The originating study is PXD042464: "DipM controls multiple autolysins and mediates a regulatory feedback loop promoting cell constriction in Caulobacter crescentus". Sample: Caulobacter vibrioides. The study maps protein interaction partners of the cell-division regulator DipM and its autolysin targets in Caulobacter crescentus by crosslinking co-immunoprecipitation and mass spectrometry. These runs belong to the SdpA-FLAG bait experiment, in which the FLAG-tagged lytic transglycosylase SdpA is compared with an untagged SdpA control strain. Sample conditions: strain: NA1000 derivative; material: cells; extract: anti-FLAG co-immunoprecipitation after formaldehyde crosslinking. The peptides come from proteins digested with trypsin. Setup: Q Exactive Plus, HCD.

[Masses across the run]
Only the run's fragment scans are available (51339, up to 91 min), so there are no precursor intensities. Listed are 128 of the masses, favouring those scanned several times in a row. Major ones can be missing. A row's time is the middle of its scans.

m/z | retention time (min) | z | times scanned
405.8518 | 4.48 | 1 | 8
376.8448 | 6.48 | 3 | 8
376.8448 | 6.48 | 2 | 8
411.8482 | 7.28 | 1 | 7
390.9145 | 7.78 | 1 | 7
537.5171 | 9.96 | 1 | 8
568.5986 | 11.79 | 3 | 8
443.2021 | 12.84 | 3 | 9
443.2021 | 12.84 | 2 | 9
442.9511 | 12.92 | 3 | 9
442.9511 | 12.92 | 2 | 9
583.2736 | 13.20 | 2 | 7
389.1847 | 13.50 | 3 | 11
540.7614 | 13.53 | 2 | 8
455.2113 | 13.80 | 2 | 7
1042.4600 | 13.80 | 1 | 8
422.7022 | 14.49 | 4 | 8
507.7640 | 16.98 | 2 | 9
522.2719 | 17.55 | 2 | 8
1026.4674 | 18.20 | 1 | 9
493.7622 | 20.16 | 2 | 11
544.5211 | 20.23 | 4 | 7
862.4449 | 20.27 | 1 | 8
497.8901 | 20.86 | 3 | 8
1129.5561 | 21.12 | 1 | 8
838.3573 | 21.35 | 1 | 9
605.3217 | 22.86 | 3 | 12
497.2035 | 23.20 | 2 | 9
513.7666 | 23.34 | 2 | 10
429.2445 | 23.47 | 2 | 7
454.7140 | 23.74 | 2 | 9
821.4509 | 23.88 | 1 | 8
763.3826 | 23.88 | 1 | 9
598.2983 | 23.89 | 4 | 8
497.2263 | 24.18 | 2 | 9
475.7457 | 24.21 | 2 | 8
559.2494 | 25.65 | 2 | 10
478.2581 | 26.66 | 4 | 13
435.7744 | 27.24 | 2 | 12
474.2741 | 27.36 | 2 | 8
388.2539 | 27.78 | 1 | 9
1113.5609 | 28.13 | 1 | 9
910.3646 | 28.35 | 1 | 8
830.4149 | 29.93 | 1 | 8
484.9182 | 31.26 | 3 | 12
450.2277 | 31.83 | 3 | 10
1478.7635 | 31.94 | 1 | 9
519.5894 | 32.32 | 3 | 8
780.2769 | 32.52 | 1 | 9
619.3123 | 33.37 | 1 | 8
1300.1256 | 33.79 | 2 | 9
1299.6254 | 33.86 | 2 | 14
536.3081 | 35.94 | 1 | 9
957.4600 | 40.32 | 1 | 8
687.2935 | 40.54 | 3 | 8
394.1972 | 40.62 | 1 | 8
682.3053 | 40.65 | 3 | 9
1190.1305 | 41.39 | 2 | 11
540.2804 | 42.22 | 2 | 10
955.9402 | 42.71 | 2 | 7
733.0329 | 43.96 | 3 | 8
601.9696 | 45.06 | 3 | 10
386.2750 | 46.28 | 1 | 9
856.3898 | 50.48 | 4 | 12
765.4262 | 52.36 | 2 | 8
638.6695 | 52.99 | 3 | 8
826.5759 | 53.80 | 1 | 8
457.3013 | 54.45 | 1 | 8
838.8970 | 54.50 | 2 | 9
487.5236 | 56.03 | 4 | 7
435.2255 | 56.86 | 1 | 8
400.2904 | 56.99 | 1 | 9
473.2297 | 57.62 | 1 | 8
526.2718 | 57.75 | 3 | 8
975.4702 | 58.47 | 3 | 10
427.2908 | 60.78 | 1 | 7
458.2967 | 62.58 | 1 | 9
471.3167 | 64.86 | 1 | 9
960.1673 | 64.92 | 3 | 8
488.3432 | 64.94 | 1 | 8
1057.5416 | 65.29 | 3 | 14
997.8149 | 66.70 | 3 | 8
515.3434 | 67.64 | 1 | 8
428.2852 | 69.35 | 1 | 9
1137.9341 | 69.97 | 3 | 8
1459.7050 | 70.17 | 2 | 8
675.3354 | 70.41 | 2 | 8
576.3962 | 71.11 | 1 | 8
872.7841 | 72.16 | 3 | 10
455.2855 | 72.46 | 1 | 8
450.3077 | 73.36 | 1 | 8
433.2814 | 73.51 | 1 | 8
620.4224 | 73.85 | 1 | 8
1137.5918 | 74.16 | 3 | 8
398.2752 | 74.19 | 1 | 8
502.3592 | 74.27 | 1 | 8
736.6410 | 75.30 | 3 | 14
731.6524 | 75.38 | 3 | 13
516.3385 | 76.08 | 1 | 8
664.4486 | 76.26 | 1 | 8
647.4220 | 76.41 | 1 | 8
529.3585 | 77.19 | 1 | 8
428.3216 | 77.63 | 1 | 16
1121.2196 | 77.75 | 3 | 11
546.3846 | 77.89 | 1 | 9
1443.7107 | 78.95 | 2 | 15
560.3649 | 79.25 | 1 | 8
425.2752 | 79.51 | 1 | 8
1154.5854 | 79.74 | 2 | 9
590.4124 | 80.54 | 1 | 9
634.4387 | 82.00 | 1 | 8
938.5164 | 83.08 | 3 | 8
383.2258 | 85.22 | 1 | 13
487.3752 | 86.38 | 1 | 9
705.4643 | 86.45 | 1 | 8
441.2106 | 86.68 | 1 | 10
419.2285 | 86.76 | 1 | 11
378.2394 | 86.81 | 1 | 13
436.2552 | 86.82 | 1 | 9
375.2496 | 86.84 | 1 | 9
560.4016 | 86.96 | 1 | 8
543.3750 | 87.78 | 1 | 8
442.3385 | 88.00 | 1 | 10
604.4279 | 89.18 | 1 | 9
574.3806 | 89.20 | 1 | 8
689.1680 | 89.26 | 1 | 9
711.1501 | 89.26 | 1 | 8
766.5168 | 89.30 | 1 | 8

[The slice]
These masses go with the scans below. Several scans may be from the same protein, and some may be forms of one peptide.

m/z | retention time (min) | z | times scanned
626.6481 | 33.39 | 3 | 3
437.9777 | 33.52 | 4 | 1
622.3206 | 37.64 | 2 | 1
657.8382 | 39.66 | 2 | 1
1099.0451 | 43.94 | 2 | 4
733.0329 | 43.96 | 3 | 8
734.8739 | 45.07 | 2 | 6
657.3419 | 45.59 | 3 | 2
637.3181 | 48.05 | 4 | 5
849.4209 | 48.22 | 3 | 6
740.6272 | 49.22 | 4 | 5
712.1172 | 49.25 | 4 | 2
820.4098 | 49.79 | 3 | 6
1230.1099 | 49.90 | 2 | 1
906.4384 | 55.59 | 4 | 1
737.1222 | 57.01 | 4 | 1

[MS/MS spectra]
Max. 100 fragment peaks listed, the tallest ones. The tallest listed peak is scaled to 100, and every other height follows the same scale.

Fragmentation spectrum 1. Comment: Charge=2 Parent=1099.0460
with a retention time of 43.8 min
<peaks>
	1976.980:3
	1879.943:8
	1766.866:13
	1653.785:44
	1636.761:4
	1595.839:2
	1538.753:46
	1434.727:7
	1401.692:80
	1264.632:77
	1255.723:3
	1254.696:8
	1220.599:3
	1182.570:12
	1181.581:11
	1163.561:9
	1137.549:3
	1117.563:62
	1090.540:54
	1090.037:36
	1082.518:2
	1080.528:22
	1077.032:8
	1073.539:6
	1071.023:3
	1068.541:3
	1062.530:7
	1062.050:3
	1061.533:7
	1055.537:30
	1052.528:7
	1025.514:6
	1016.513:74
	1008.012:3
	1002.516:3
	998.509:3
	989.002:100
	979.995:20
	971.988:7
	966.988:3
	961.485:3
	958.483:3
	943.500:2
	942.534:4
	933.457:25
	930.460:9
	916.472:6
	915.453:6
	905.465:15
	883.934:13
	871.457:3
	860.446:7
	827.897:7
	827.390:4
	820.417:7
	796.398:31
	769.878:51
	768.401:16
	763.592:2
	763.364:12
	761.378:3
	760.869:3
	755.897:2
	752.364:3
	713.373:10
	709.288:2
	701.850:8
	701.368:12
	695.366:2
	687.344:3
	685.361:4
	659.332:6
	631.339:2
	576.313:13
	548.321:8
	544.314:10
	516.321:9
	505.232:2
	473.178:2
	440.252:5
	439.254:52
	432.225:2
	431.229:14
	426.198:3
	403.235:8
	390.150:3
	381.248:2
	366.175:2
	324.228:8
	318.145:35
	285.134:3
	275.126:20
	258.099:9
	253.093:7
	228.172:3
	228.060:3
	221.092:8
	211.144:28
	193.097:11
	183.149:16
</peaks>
Shortlist: {"GYPLLDHHFTPRPGAAETAF": "99%"}
Ions assigned: 183.149 -> int PL-CO, 193.097 -> a2, 211.144 -> int PL, 221.092 -> b2, 253.093 -> int DH, 275.126 -> int HH, 285.134 -> int HF, 318.145 -> b3, 324.228 -> int PLL, 366.175 -> int LDH, 390.150 -> int DHH, 403.235 -> a4, 426.198 -> int PGAAE, 431.229 -> b4, 439.254 -> int PLLD, 516.321 -> a5, 544.314 -> b5, 576.313 -> int PLLDH, 713.373 -> int PLLDHH, 760.869 -> y14-H2O^2+, 761.378 -> y14-H2O^2+ isotope, 763.364 -> y8, 768.401 -> a7, 769.878 -> y14^2+, 796.398 -> b7, 827.390 -> y15^2+, 827.897 -> y15^2+ isotope, 883.934 -> y16^2+, 905.465 -> a8, 915.453 -> b8-H2O, 930.460 -> b17^2+, 933.457 -> b8, 971.988 -> b18-H2O^2+, 979.995 -> y18-H2O^2+, 989.002 -> y18^2+, 998.509 -> y10-H2O, 1016.513 -> y10, 1052.528 -> a9, 1061.533 -> y19-H2O^2+, 1080.528 -> b9, 1090.037 -> parent-H2O^2+, 1090.540 -> parent-NH3^2+, 1117.563 -> y11, 1163.561 -> b10-H2O, 1181.581 -> b10, 1264.632 -> y12, 1401.692 -> y13, 1434.727 -> b12, 1538.753 -> y14, 1636.761 -> y15-NH3, 1653.785 -> y15, 1766.866 -> y16, 1879.943 -> y17

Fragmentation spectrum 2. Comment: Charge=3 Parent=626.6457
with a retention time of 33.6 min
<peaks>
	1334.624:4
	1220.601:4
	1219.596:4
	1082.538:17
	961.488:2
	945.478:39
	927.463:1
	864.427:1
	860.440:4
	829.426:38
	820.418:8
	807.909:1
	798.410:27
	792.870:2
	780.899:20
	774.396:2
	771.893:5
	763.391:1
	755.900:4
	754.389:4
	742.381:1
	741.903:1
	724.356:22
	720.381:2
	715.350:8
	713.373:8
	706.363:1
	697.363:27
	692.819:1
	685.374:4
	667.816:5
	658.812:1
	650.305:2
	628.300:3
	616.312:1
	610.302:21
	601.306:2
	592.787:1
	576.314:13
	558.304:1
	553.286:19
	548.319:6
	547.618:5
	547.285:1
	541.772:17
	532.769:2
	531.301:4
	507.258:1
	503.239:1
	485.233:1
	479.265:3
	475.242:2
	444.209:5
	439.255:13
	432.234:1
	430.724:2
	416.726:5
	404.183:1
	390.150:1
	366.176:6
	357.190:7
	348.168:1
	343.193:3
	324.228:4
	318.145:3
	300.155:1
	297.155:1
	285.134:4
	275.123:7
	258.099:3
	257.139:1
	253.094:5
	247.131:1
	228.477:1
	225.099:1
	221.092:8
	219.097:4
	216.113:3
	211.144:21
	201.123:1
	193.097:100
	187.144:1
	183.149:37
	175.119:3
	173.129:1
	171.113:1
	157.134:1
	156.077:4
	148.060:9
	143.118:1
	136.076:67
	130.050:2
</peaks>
Compared with scan 1, this peptide measures about 319.16 Da lighter. The peaks in common include that scan's b2 and b3. Moved by the same mass: scan 1's y8 to 444.209 (y5 here), y10 to 697.363 (y7 here), y11 to 798.410 (y8 here), y12 to 945.478 (y9 here), y13 to 1082.538 (y10 here).
Shortlist: {"GYPLLDHHFTPRPGAAE": "99%"}
Ions assigned: 130.050 -> y1-H2O, 136.076 -> Y immonium, 148.060 -> y1, 183.149 -> int PL-CO, 193.097 -> a2, 211.144 -> int PL, 219.097 -> y2, 221.092 -> b2, 225.099 -> int DH-CO, 247.131 -> int HH-CO, 253.094 -> int DH, 257.139 -> int HF-CO, 275.123 -> int HH, 285.134 -> int HF, 297.155 -> int PGAA, 318.145 -> b3, 324.228 -> int PLL, 366.176 -> int LDH, 390.150 -> int DHH, 439.255 -> int PLLD, 444.209 -> y5, 479.265 -> int LLDH, 503.239 -> int LDHH, 532.769 -> y10-H2O^2+, 541.772 -> y10^2+, 553.286 -> y15^3+, 576.314 -> int PLLDH, 610.302 -> y11^2+, 658.812 -> y12-H2O^2+, 667.816 -> y12^2+, 697.363 -> y7, 713.373 -> int PLLDHH, 715.350 -> y13-H2O^2+, 724.356 -> y13^2+, 771.893 -> y14-H2O^2+, 780.899 -> y14^2+, 798.410 -> y8, 820.418 -> y15-H2O^2+, 829.426 -> y15^2+, 927.463 -> y9-H2O, 945.478 -> y9, 1082.538 -> y10, 1219.596 -> y11, 1220.601 -> y11 isotope, 1334.624 -> y12

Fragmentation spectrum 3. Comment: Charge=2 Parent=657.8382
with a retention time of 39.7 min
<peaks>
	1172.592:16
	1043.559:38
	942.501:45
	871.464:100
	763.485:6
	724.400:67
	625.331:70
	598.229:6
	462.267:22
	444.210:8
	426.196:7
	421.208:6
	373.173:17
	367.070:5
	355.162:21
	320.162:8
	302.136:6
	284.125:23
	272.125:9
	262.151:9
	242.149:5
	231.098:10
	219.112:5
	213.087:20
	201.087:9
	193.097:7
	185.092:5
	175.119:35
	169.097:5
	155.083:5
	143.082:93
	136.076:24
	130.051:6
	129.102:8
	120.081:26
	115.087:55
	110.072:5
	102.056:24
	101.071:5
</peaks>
Shortlist: {"AAETAFVYSISR": "99%"}
Ions assigned: 102.056 -> E immonium, 115.087 -> a2, 120.081 -> F immonium, 136.076 -> Y immonium, 143.082 -> b2, 175.119 -> y1, 201.087 -> int AE, 213.087 -> int ET-H2O, 219.112 -> int AF, 231.098 -> int ET, 262.151 -> y2, 272.125 -> b3, 284.125 -> int AET-H2O, 302.136 -> int AET, 320.162 -> int TAF, 355.162 -> b4-H2O, 373.173 -> b4, 426.196 -> b5-H2O, 444.210 -> b5, 462.267 -> y4, 625.331 -> y5, 724.400 -> y6, 871.464 -> y7, 942.501 -> y8, 1043.559 -> y9, 1172.592 -> y10

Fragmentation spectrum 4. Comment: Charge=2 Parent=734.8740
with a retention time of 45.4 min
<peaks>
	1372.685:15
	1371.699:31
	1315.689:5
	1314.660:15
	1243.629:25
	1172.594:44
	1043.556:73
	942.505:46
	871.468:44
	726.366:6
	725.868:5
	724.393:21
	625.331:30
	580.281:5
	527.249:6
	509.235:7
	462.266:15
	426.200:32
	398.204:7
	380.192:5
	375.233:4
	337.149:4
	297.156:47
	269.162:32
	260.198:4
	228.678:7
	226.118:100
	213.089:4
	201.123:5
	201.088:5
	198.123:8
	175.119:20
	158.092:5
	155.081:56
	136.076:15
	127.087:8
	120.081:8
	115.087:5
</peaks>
Relative to scan 3, the neutral mass is about 154.07 Da heavier. The peaks in common include scan 3's y1, y4, y5, y6, y7, y8, y9 and y10. Shifted by that mass: scan 3's b2 to 297.156 (b4 here), b3 to 426.200 (b5 here), b4 to 527.249 (b6 here).
Shortlist: {"PGAAETAFVYSISR": "99%"}
Ions assigned: 120.081 -> F immonium, 127.087 -> a2, 136.076 -> Y immonium, 155.081 -> b2, 158.092 -> y1-NH3, 175.119 -> y1, 198.123 -> a3, 201.088 -> int AE, 201.123 -> int SI, 226.118 -> b3, 269.162 -> a4, 297.156 -> b4, 375.233 -> y3, 398.204 -> a5, 426.200 -> b5, 462.266 -> y4, 509.235 -> b6-H2O, 527.249 -> b6, 625.331 -> y5, 724.393 -> y6, 725.868 -> parent-H2O^2+, 726.366 -> parent-NH3^2+, 871.468 -> y7, 942.505 -> y8, 1043.556 -> y9, 1172.594 -> y10, 1243.629 -> y11, 1314.660 -> y12, 1371.699 -> y13

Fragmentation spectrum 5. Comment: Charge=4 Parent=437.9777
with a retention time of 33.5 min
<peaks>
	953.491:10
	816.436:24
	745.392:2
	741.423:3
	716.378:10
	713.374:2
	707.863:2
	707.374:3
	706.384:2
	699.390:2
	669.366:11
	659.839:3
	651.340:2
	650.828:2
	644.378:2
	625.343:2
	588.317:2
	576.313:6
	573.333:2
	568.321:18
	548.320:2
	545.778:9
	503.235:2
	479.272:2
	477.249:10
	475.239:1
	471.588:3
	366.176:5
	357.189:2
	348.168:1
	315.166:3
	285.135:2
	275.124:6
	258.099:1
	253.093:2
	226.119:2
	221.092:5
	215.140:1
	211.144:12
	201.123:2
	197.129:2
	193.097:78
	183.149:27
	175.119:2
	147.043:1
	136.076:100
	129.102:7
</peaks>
Against scan 2, this peptide measures about 129.03 Da lighter. Recurring here: scan 2's b2. Moved by the same mass, divided by the ion's charge: scan 2's y7 to 568.321 (y6 here), y8 to 669.366 (y7 here), y9 to 816.436 (y8 here), y10 to 953.491 (y9 here), y10^2+ to 477.249 (y9^2+ here).
Shortlist: {"GYPLLDHHFTPRPGAA": "99%"}
Ions assigned: 136.076 -> Y immonium, 183.149 -> int PL-CO, 193.097 -> a2, 211.144 -> int PL, 221.092 -> b2, 226.119 -> int PGA, 253.093 -> int DH, 275.124 -> int HH, 285.135 -> int HF, 315.166 -> y4, 366.176 -> int LDH, 477.249 -> y9^2+, 479.272 -> int PRPGA, 503.235 -> int LDHH, 545.778 -> y10^2+, 568.321 -> y6, 576.313 -> int PLLDH, 650.828 -> y12-H2O^2+, 659.839 -> y12^2+, 669.366 -> y7, 707.374 -> y13-H2O^2+, 707.863 -> y13-NH3^2+, 713.374 -> int PLLDHH, 716.378 -> y13^2+, 816.436 -> y8, 953.491 -> y9

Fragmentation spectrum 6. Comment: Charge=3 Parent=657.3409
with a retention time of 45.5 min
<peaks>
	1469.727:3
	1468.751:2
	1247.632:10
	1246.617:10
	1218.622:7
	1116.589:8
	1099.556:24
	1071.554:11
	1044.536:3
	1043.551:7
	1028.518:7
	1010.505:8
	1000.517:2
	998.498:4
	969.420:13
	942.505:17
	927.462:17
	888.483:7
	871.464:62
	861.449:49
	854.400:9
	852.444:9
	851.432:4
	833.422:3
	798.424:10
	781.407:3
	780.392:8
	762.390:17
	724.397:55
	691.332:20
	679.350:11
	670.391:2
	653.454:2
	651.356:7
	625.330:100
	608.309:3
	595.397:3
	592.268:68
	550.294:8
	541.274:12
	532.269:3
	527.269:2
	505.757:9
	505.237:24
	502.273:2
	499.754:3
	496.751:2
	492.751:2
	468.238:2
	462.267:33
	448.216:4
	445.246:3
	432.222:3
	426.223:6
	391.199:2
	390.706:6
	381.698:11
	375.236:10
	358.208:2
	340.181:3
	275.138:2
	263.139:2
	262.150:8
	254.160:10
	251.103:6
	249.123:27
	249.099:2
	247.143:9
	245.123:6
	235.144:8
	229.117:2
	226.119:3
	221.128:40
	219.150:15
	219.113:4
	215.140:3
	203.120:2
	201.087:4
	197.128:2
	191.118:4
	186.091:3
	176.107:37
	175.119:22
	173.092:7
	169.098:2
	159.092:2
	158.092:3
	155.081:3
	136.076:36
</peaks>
Compared with scan 4, this peptide measures about 501.27 Da heavier. Shared peaks include scan 4's y1, y3, y4, y5, y6, y7, y8 and y9. Moved by the same mass: scan 4's b4 to 798.424 (b8 here), b5 to 927.462 (b9 here), b6 to 1028.518 (b10 here).
Shortlist: {"FTPRPGAAETAFVYSISR": "99%"}
Ions assigned: 136.076 -> Y immonium, 155.081 -> int PG, 158.092 -> y1-NH3, 173.092 -> int TA, 175.119 -> y1, 191.118 -> int AF-CO, 201.087 -> int AE, 219.113 -> int AF, 219.150 -> int FV-CO, 221.128 -> a2, 226.119 -> int PGA, 235.144 -> int VY-CO, 245.123 -> y2-NH3, 247.143 -> int FV, 249.123 -> b2, 251.103 -> int YS, 254.160 -> int PR, 262.150 -> y2, 263.139 -> int VY, 358.208 -> y3-NH3, 375.236 -> y3, 390.706 -> b8-H2O^2+, 391.199 -> b8-NH3^2+, 445.246 -> y4-NH3, 462.267 -> y4, 502.273 -> b4, 505.757 -> b10-H2O^2+, 541.274 -> b11-H2O^2+, 608.309 -> y5-NH3, 625.330 -> y5, 724.397 -> y6, 781.407 -> b8-NH3, 798.424 -> b8, 852.444 -> y16-H2O^2+, 861.449 -> y16^2+, 871.464 -> y7, 927.462 -> b9, 942.505 -> y8, 1000.517 -> a10, 1010.505 -> b10-H2O, 1028.518 -> b10, 1043.551 -> y9, 1071.554 -> a11, 1099.556 -> b11, 1218.622 -> a12, 1246.617 -> b12, 1468.751 -> y14

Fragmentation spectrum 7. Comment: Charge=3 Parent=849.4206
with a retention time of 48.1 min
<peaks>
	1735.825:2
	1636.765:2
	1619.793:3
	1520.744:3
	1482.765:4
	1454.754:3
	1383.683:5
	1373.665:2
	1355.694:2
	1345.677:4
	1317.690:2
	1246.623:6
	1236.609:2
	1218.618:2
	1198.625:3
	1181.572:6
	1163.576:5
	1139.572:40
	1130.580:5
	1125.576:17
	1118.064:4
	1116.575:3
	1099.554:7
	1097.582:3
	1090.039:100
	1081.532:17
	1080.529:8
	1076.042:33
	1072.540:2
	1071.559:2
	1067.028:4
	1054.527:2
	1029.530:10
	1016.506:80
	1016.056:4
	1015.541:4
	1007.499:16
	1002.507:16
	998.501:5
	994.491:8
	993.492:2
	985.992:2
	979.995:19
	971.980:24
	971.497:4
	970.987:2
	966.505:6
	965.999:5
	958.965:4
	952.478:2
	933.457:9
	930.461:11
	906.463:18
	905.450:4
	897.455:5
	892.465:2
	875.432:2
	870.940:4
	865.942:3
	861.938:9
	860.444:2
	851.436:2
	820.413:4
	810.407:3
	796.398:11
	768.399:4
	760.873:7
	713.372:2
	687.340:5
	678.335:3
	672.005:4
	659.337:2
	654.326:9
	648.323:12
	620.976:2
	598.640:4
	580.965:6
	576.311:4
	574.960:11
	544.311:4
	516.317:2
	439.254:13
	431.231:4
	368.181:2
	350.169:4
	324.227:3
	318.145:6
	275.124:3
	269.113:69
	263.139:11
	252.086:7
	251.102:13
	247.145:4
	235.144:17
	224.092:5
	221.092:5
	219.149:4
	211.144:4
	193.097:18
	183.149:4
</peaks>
Against scan 1, the neutral mass is about 349.16 Da heavier. Shared peaks include that scan's b3, b4, b5, b7, b8, b9, b10 and b17^2+. Moved by the same mass, divided by the ion's charge: that scan's y18^2+ to 1163.576 (y21^2+ here).
Shortlist: {"GYPLLDHHFTPRPGAAETAFVYS": "99%"}
Ions assigned: 183.149 -> int PL-CO, 193.097 -> a2, 211.144 -> int PL, 219.149 -> int FV-CO, 221.092 -> b2, 235.144 -> int VY-CO, 247.145 -> int FV, 251.102 -> y2-H2O, 263.139 -> int VY, 269.113 -> y2, 275.124 -> int HH, 318.145 -> b3, 324.227 -> int PLL, 350.169 -> y3-H2O, 368.181 -> y3, 431.231 -> b4, 439.254 -> int PLLD, 516.317 -> a5, 544.311 -> b5, 576.311 -> int PLLDH, 659.337 -> b6, 687.340 -> y6, 713.372 -> int PLLDHH, 768.399 -> a7, 796.398 -> b7, 865.942 -> b16^2+, 930.461 -> b17^2+, 933.457 -> b8, 971.980 -> b18-H2O^2+, 1007.499 -> b19-H2O^2+, 1016.506 -> b19^2+, 1080.529 -> b9, 1081.532 -> b20-NH3^2+, 1090.039 -> b20^2+, 1139.572 -> b21^2+, 1163.576 -> y21^2+, 1181.572 -> b10, 1236.609 -> y22-NH3^2+

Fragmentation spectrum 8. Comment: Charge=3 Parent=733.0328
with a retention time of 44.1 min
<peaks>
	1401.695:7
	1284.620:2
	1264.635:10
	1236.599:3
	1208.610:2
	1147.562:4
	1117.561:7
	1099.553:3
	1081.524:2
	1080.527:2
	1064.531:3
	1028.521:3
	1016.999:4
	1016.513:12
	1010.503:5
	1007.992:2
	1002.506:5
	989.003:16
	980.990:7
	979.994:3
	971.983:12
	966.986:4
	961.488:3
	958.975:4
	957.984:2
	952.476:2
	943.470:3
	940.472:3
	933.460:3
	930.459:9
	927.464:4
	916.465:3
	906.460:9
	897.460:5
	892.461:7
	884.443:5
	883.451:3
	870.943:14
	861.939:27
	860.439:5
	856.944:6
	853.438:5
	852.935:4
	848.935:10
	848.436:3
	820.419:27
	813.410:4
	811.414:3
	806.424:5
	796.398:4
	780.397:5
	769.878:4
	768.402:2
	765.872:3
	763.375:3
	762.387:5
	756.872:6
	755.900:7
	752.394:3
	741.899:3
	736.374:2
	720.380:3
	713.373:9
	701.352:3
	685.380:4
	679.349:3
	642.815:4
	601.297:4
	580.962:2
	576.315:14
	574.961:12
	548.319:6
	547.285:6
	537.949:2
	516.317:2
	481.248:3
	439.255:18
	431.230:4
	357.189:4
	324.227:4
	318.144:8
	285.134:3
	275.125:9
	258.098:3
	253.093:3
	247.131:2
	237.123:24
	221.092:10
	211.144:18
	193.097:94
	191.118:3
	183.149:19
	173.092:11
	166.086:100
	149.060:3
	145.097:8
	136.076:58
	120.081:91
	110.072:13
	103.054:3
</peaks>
Same neutral mass as scan 1, at another charge and at about the same time. Recurring here: scan 1's b9, b17^2+, y10, y11, y12, y13, y14^2+ and y18^2+.
Shortlist: {"GYPLLDHHFTPRPGAAETAF": "99%"}
Ions assigned: 110.072 -> H immonium, 120.081 -> F immonium, 136.076 -> Y immonium, 145.097 -> int TA-CO, 166.086 -> y1, 173.092 -> int TA, 183.149 -> int PL-CO, 193.097 -> a2, 211.144 -> int PL, 221.092 -> b2, 237.123 -> y2, 247.131 -> int HH-CO, 253.093 -> int DH, 275.125 -> int HH, 285.134 -> int HF, 318.144 -> b3, 324.227 -> int PLL, 431.230 -> b4, 439.255 -> int PLLD, 576.315 -> int PLLDH, 701.352 -> y13^2+, 713.373 -> int PLLDHH, 768.402 -> a7, 769.878 -> y14^2+, 796.398 -> b7, 856.944 -> b16-H2O^2+, 930.459 -> b17^2+, 933.460 -> b8, 940.472 -> y17^2+, 971.983 -> b18-H2O^2+, 979.994 -> y18-H2O^2+, 980.990 -> b18^2+, 989.003 -> y18^2+, 1007.992 -> b19-NH3^2+, 1016.513 -> y10, 1080.527 -> b9, 1081.524 -> b9 isotope, 1099.553 -> y11-H2O, 1117.561 -> y11, 1264.635 -> y12, 1401.695 -> y13

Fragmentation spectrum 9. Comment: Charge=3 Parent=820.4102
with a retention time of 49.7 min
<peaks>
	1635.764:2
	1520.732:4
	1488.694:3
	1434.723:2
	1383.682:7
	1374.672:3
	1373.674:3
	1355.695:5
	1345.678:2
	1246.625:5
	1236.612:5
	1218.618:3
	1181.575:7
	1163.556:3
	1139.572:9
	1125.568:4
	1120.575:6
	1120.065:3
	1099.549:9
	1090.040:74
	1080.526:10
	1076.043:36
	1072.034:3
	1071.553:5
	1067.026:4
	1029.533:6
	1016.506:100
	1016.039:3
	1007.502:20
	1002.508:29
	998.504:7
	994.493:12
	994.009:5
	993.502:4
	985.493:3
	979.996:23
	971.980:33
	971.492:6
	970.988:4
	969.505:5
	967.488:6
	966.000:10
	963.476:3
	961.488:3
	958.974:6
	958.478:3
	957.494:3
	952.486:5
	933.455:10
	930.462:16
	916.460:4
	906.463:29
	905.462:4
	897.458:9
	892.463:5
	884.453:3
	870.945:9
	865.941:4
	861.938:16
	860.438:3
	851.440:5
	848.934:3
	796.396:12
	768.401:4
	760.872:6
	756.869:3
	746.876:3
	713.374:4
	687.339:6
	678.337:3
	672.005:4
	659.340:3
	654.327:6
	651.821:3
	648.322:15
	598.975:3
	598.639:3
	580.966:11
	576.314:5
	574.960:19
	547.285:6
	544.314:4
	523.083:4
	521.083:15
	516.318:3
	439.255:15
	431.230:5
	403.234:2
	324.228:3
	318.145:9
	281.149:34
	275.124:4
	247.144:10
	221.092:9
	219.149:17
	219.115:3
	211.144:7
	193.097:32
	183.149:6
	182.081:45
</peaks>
Compared with scan 7, this peptide measures about 87.03 Da lighter. Shared peaks include scan 7's b8, b9, b10, b16^2+, b17^2+, b19^2+, b20^2+ and b21^2+. Shifted by that mass, divided by the ion's charge: that scan's y2 to 182.081 (y1 here), y3 to 281.149 (y2 here), y21^2+ to 1120.065 (y20^2+ here).
Shortlist: {"GYPLLDHHFTPRPGAAETAFVY": "99%"}
Ions assigned: 182.081 -> y1, 183.149 -> int PL-CO, 193.097 -> a2, 211.144 -> int PL, 219.149 -> int FV-CO, 221.092 -> b2, 247.144 -> int FV, 275.124 -> int HH, 281.149 -> y2, 318.145 -> b3, 324.228 -> int PLL, 403.234 -> a4, 431.230 -> b4, 439.255 -> int PLLD, 516.318 -> a5, 544.314 -> b5, 576.314 -> int PLLDH, 659.340 -> b6, 713.374 -> int PLLDHH, 768.401 -> a7, 796.396 -> b7, 865.941 -> b16^2+, 905.462 -> a8, 930.462 -> b17^2+, 933.455 -> b8, 971.980 -> b18-H2O^2+, 1016.506 -> b19^2+, 1080.526 -> b9, 1090.040 -> b20^2+, 1120.065 -> y20^2+, 1120.575 -> y20^2+ isotope, 1139.572 -> b21^2+, 1163.556 -> b10-H2O, 1181.575 -> b10, 1434.723 -> b12

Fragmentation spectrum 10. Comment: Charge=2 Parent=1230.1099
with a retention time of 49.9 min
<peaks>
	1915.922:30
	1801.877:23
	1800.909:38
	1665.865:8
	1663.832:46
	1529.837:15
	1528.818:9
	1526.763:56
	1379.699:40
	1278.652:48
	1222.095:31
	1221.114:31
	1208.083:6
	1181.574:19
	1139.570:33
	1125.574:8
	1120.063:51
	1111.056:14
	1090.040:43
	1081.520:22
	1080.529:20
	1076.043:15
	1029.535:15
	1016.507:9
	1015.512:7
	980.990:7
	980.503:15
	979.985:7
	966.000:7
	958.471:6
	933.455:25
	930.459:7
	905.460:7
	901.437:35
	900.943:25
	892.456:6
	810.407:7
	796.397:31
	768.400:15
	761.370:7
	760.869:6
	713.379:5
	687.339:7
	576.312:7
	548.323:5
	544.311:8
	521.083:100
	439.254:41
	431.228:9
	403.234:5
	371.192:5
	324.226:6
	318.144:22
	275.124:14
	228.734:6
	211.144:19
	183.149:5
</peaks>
The same neutral mass as scan 9, at another charge and at about the same time. Shared peaks include that scan's b8, b9, b10, b17^2+, b19^2+, b20^2+, b21^2+ and y20^2+.
Shortlist: {"GYPLLDHHFTPRPGAAETAFVY": "99%"}
Ions assigned: 183.149 -> int PL-CO, 211.144 -> int PL, 275.124 -> int HH, 318.144 -> b3, 324.226 -> int PLL, 403.234 -> a4, 431.228 -> b4, 439.254 -> int PLLD, 544.311 -> b5, 576.312 -> int PLLDH, 768.400 -> a7, 796.397 -> b7, 900.943 -> y16^2+, 901.437 -> y16^2+ isotope, 905.460 -> a8, 930.459 -> b17^2+, 933.455 -> b8, 958.471 -> y17^2+, 980.990 -> b18^2+, 1016.507 -> b19^2+, 1080.529 -> b9, 1081.520 -> b20-NH3^2+, 1090.040 -> b20^2+, 1111.056 -> y20-H2O^2+, 1120.063 -> y20^2+, 1139.570 -> b21^2+, 1181.574 -> b10, 1221.114 -> parent-H2O^2+, 1379.699 -> y13, 1526.763 -> y14, 1663.832 -> y15, 1800.909 -> y16, 1915.922 -> y17

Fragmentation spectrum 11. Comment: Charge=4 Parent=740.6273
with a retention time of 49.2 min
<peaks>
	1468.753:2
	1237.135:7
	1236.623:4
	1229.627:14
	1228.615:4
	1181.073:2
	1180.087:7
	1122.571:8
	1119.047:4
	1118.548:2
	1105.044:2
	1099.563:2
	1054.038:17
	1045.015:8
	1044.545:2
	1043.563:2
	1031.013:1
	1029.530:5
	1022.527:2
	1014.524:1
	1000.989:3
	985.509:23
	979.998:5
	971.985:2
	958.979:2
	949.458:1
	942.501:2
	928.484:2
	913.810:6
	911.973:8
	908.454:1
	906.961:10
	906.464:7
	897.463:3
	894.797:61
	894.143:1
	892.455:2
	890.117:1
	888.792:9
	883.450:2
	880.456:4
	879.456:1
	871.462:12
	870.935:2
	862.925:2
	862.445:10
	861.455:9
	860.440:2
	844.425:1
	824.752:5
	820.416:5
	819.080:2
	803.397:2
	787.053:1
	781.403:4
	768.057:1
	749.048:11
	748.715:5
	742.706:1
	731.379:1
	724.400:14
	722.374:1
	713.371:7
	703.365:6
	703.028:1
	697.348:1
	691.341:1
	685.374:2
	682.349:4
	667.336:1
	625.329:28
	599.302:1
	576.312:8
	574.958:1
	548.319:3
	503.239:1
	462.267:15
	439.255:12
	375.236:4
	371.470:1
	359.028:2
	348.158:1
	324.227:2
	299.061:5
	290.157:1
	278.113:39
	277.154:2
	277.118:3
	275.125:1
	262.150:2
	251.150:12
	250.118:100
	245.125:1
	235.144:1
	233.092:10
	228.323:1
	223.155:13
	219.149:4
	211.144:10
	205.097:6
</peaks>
Relative to scan 6, the neutral mass is about 989.48 Da heavier. Shared peaks include scan 6's y4, y5, y6, y7, y8, y9, y14 and y16^2+.
Shortlist: {"[Carbamidomethyl]-GYPLLDHHFTPRPGAAETAFVYSISR": "55%", "something unlisted": "45%"}
Ions assigned: 211.144 -> int PL, 245.125 -> y2-NH3, 250.118 -> a2, 262.150 -> y2, 275.125 -> int HH, 278.113 -> b2, 324.227 -> int PLL, 375.236 -> y3, 439.255 -> int PLLD, 462.267 -> y4, 503.239 -> int LDHH, 576.312 -> int PLLDH, 625.329 -> y5, 703.028 -> y19^3+, 713.371 -> int PLLDHH, 724.400 -> y6, 748.715 -> y20^3+, 749.048 -> y20^3+ isotope, 787.053 -> y21^3+, 824.752 -> y22^3+, 861.455 -> y16^2+, 862.445 -> y23^3+, 871.462 -> y7, 894.797 -> y24^3+, 911.973 -> y17^2+, 942.501 -> y8, 958.979 -> b17^2+, 985.509 -> y18^2+, 1000.989 -> b18-NH3^2+, 1043.563 -> y9, 1045.015 -> b19^2+, 1054.038 -> y19^2+, 1118.548 -> b20^2+, 1122.571 -> y20^2+, 1180.087 -> y21^2+, 1236.623 -> y22^2+, 1237.135 -> y22^2+ isotope, 1468.753 -> y14

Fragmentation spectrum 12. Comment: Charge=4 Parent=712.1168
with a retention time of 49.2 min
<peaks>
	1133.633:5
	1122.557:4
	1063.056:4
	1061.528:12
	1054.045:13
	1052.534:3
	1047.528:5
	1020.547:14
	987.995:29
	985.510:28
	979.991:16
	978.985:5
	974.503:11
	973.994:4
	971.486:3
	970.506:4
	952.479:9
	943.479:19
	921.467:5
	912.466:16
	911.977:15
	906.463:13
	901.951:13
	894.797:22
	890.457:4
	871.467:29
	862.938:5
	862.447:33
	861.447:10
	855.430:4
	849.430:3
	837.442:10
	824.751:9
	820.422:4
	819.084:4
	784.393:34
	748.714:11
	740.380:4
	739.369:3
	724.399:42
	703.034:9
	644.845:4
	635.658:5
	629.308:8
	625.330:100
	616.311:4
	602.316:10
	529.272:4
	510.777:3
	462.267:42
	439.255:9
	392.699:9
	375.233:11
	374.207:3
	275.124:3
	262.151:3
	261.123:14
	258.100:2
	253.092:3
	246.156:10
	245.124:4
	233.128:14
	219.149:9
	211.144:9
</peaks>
Compared with scan 6, the neutral mass is about 875.44 Da heavier. The peaks in common include that scan's y2, y3, y4, y5, y6, y7 and y16^2+.
Shortlist: {"YPLLDHHFTPRPGAAETAFVYSISR": "99%"}
Ions assigned: 211.144 -> int PL, 233.128 -> a2, 245.124 -> y2-NH3, 253.092 -> int DH, 261.123 -> b2, 262.151 -> y2, 275.124 -> int HH, 374.207 -> b3, 375.233 -> y3, 439.255 -> int PLLD, 462.267 -> y4, 602.316 -> b5, 625.330 -> y5, 703.034 -> y19^3+, 724.399 -> y6, 739.369 -> b6, 748.714 -> y20^3+, 824.751 -> y22^3+, 861.447 -> y16^2+, 862.447 -> y23^3+, 871.467 -> y7, 894.797 -> y24^3+, 901.951 -> b16^2+, 911.977 -> y17^2+, 943.479 -> b17-H2O^2+, 952.479 -> b17^2+, 978.985 -> b18-H2O^2+, 985.510 -> y18^2+, 987.995 -> b18^2+, 1052.534 -> b19-H2O^2+, 1054.045 -> y19^2+, 1061.528 -> b19^2+, 1122.557 -> y20^2+

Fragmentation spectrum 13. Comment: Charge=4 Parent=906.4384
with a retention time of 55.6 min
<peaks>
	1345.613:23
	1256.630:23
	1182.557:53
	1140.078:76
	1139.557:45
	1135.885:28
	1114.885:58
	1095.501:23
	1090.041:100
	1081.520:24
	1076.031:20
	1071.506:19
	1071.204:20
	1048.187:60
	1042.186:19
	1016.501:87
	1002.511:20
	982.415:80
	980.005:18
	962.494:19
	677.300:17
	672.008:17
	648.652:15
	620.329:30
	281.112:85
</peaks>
Against scan 7, this peptide measures about 1076.48 Da heavier. Shared peaks include that scan's b19^2+, b20^2+ and b21^2+. Moved by the same mass: scan 7's y2 to 1345.613 (y11 here).
Shortlist: {"GYPLLDHHFTPRPGAAETAFVYSISRQESNFD": "60%", "something unlisted": "40%"}
Ions assigned: 281.112 -> y2, 982.415 -> y8, 1016.501 -> b19^2+, 1081.520 -> b20-NH3^2+, 1090.041 -> b20^2+, 1095.501 -> y9, 1114.885 -> b30^3+, 1139.557 -> b21^2+, 1182.557 -> y10, 1345.613 -> y11

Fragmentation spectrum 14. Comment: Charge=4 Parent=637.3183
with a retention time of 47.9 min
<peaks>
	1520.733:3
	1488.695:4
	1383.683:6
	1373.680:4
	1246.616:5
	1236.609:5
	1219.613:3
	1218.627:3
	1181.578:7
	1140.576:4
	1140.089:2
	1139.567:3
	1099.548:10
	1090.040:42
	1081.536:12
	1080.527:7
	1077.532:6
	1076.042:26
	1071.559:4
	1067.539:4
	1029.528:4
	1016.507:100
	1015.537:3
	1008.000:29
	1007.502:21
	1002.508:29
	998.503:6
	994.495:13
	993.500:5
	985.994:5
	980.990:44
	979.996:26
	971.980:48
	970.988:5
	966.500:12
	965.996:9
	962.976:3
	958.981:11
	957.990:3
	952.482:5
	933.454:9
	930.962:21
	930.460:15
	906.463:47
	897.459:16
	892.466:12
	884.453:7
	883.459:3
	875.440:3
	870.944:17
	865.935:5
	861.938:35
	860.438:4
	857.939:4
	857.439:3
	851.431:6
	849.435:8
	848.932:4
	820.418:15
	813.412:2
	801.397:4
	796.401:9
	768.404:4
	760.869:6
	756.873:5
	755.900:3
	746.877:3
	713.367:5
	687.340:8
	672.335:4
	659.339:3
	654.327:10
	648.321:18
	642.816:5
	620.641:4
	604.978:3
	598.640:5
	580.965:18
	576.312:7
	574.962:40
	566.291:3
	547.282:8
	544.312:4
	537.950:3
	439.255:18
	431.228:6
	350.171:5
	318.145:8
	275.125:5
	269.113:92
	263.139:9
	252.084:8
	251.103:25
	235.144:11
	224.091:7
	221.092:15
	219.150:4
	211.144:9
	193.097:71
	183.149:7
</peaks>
The same neutral mass as scan 7, at another charge and at about the same time. Recurring here: that scan's b10, b16^2+, b17^2+, b19^2+, b20^2+, b21^2+, y2 and y6.
Shortlist: {"GYPLLDHHFTPRPGAAETAFVYS": "99%"}
Ions assigned: 183.149 -> int PL-CO, 193.097 -> a2, 211.144 -> int PL, 221.092 -> b2, 235.144 -> int VY-CO, 251.103 -> y2-H2O, 263.139 -> int VY, 269.113 -> y2, 275.125 -> int HH, 318.145 -> b3, 350.171 -> y3-H2O, 431.228 -> b4, 439.255 -> int PLLD, 544.312 -> b5, 576.312 -> int PLLDH, 620.641 -> b17^3+, 654.327 -> b18^3+, 659.339 -> b6, 687.340 -> y6, 768.404 -> a7, 796.401 -> b7, 857.439 -> b16-NH3^2+, 857.939 -> b16-NH3^2+ isotope, 865.935 -> b16^2+, 930.460 -> b17^2+, 930.962 -> b17^2+ isotope, 933.454 -> b8, 971.980 -> b18-H2O^2+, 980.990 -> b18^2+, 1007.502 -> b19-H2O^2+, 1008.000 -> b19-NH3^2+, 1016.507 -> b19^2+, 1080.527 -> b9, 1081.536 -> b20-NH3^2+, 1090.040 -> b20^2+, 1139.567 -> b21^2+, 1181.578 -> b10, 1236.609 -> y22-NH3^2+

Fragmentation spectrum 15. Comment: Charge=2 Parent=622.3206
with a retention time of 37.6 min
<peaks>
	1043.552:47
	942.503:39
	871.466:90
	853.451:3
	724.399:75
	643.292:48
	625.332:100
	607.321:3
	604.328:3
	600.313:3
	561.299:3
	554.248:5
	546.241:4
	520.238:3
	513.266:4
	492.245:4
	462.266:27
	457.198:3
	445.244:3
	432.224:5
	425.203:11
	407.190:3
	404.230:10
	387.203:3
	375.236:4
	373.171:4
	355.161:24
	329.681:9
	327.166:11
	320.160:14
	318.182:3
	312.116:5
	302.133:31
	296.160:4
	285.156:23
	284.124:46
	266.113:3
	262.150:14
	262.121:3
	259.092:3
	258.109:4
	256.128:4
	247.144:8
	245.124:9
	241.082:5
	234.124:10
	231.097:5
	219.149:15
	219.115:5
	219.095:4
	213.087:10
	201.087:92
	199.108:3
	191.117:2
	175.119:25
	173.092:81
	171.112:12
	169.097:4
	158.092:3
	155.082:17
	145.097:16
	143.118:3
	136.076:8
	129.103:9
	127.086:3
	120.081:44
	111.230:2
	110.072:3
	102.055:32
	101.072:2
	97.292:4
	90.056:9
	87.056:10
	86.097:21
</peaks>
Compared with scan 3, this peptide measures about 71.04 Da lighter. The peaks in common include that scan's y1, y2, y4, y5, y6, y7, y8 and y9. Moved by the same mass: that scan's b3 to 201.087 (b2 here), b4 to 302.133 (b3 here), b5 to 373.171 (b4 here).
Shortlist: {"AETAFVYSISR": "99%"}
Ions assigned: 86.097 -> L/I immonium, 102.055 -> E immonium, 120.081 -> F immonium, 136.076 -> Y immonium, 158.092 -> y1-NH3, 173.092 -> a2, 175.119 -> y1, 201.087 -> b2, 213.087 -> int ET-H2O, 219.149 -> int FV-CO, 231.097 -> int ET, 245.124 -> y2-NH3, 247.144 -> int FV, 262.150 -> y2, 284.124 -> b3-H2O, 302.133 -> b3, 318.182 -> int AFV, 320.160 -> int TAF, 355.161 -> b4-H2O, 373.171 -> b4, 375.236 -> y3, 445.244 -> y4-NH3, 462.266 -> y4, 492.245 -> a5, 520.238 -> b5, 607.321 -> y5-H2O, 625.332 -> y5, 724.399 -> y6, 853.451 -> y7-H2O, 871.466 -> y7, 942.503 -> y8, 1043.552 -> y9

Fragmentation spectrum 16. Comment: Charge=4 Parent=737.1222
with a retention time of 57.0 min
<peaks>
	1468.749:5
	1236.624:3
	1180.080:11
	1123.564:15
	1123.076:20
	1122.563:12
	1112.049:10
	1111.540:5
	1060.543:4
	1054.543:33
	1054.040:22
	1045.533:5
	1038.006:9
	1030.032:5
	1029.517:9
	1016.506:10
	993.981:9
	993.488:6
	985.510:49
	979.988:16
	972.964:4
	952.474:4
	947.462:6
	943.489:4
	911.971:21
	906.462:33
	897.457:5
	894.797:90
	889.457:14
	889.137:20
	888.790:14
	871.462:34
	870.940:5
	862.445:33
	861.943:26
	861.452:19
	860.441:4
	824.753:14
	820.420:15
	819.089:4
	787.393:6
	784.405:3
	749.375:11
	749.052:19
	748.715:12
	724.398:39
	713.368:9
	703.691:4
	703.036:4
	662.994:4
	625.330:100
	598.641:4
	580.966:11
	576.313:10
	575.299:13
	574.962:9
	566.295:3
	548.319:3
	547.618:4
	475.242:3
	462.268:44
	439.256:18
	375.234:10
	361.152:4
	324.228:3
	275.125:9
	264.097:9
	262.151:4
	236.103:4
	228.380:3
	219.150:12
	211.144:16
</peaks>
Compared with scan 12, this peptide measures about 100.02 Da heavier. Recurring here: that scan's y17^2+, y18^2+, y19^2+, y20^2+, y20^3+, y22^3+, y23^3+ and y24^3+. Shifted by that mass, divided by the ion's charge: scan 12's b2 to 361.152 (b3 here), b18^2+ to 1038.006 (b19^2+ here), b19^2+ to 1111.540 (b20^2+ here).
Shortlist: {"[Carbamyl]-GYPLLDHHFTPRPGAAETAFVYSISR": "80%", "something unlisted": "20%"}
Ions assigned: 211.144 -> int PL, 236.103 -> a2, 262.151 -> y2, 264.097 -> b2, 275.125 -> int HH, 324.228 -> int PLL, 361.152 -> b3, 375.234 -> y3, 439.256 -> int PLLD, 462.268 -> y4, 576.313 -> int PLLDH, 625.330 -> y5, 713.368 -> int PLLDHH, 724.398 -> y6, 748.715 -> y20^3+, 749.052 -> y20^3+ isotope, 824.753 -> y22^3+, 861.452 -> y16^2+, 862.445 -> y23^3+, 871.462 -> y7, 894.797 -> y24^3+, 911.971 -> y17^2+, 985.510 -> y18^2+, 993.488 -> b18-H2O^2+, 993.981 -> b18-NH3^2+, 1038.006 -> b19^2+, 1045.533 -> y19-NH3^2+, 1054.040 -> y19^2+, 1054.543 -> y19^2+ isotope, 1111.540 -> b20^2+, 1112.049 -> b20^2+ isotope, 1122.563 -> y20^2+, 1180.080 -> y21^2+, 1236.624 -> y22^2+, 1468.749 -> y14

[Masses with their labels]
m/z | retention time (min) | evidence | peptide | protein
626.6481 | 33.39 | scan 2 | GYPLLDHHFTPRPGAAE | sdpA
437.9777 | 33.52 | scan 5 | GYPLLDHHFTPRPGAA | sdpA
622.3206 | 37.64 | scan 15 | AETAFVYSISR | sdpA
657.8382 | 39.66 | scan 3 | AAETAFVYSISR | sdpA
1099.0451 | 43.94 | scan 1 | GYPLLDHHFTPRPGAAETAF | sdpA
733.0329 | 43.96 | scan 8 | GYPLLDHHFTPRPGAAETAF | sdpA
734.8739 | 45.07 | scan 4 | PGAAETAFVYSISR | sdpA
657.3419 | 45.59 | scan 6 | FTPRPGAAETAFVYSISR | sdpA
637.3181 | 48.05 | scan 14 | GYPLLDHHFTPRPGAAETAFVYS | sdpA
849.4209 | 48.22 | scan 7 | GYPLLDHHFTPRPGAAETAFVYS | sdpA
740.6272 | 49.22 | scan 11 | [Carbamidomethyl]-GYPLLDHHFTPRPGAAETAFVYSISR (uncertain) | sdpA, if the peptide is right
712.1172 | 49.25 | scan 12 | YPLLDHHFTPRPGAAETAFVYSISR | sdpA
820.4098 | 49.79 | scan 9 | GYPLLDHHFTPRPGAAETAFVY | sdpA
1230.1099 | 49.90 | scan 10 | GYPLLDHHFTPRPGAAETAFVY | sdpA
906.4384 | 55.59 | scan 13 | GYPLLDHHFTPRPGAAETAFVYSISRQESNFD (uncertain) | sdpA, if the peptide is right
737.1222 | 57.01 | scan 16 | [Carbamyl]-GYPLLDHHFTPRPGAAETAFVYSISR (uncertain) | sdpA, if the peptide is right

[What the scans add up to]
- Scans 1, 2, 3, 4, 5, 6, 7, 8, 9, 10, 12, 14 and 15: 10 peptides of Soluble lytic murein transglycosylase SdpA (sdpA, A0A0H3C7P1). These scans cover residues 512-537 of its 699 residues. Scans 11, 13 and 16 may belong here too.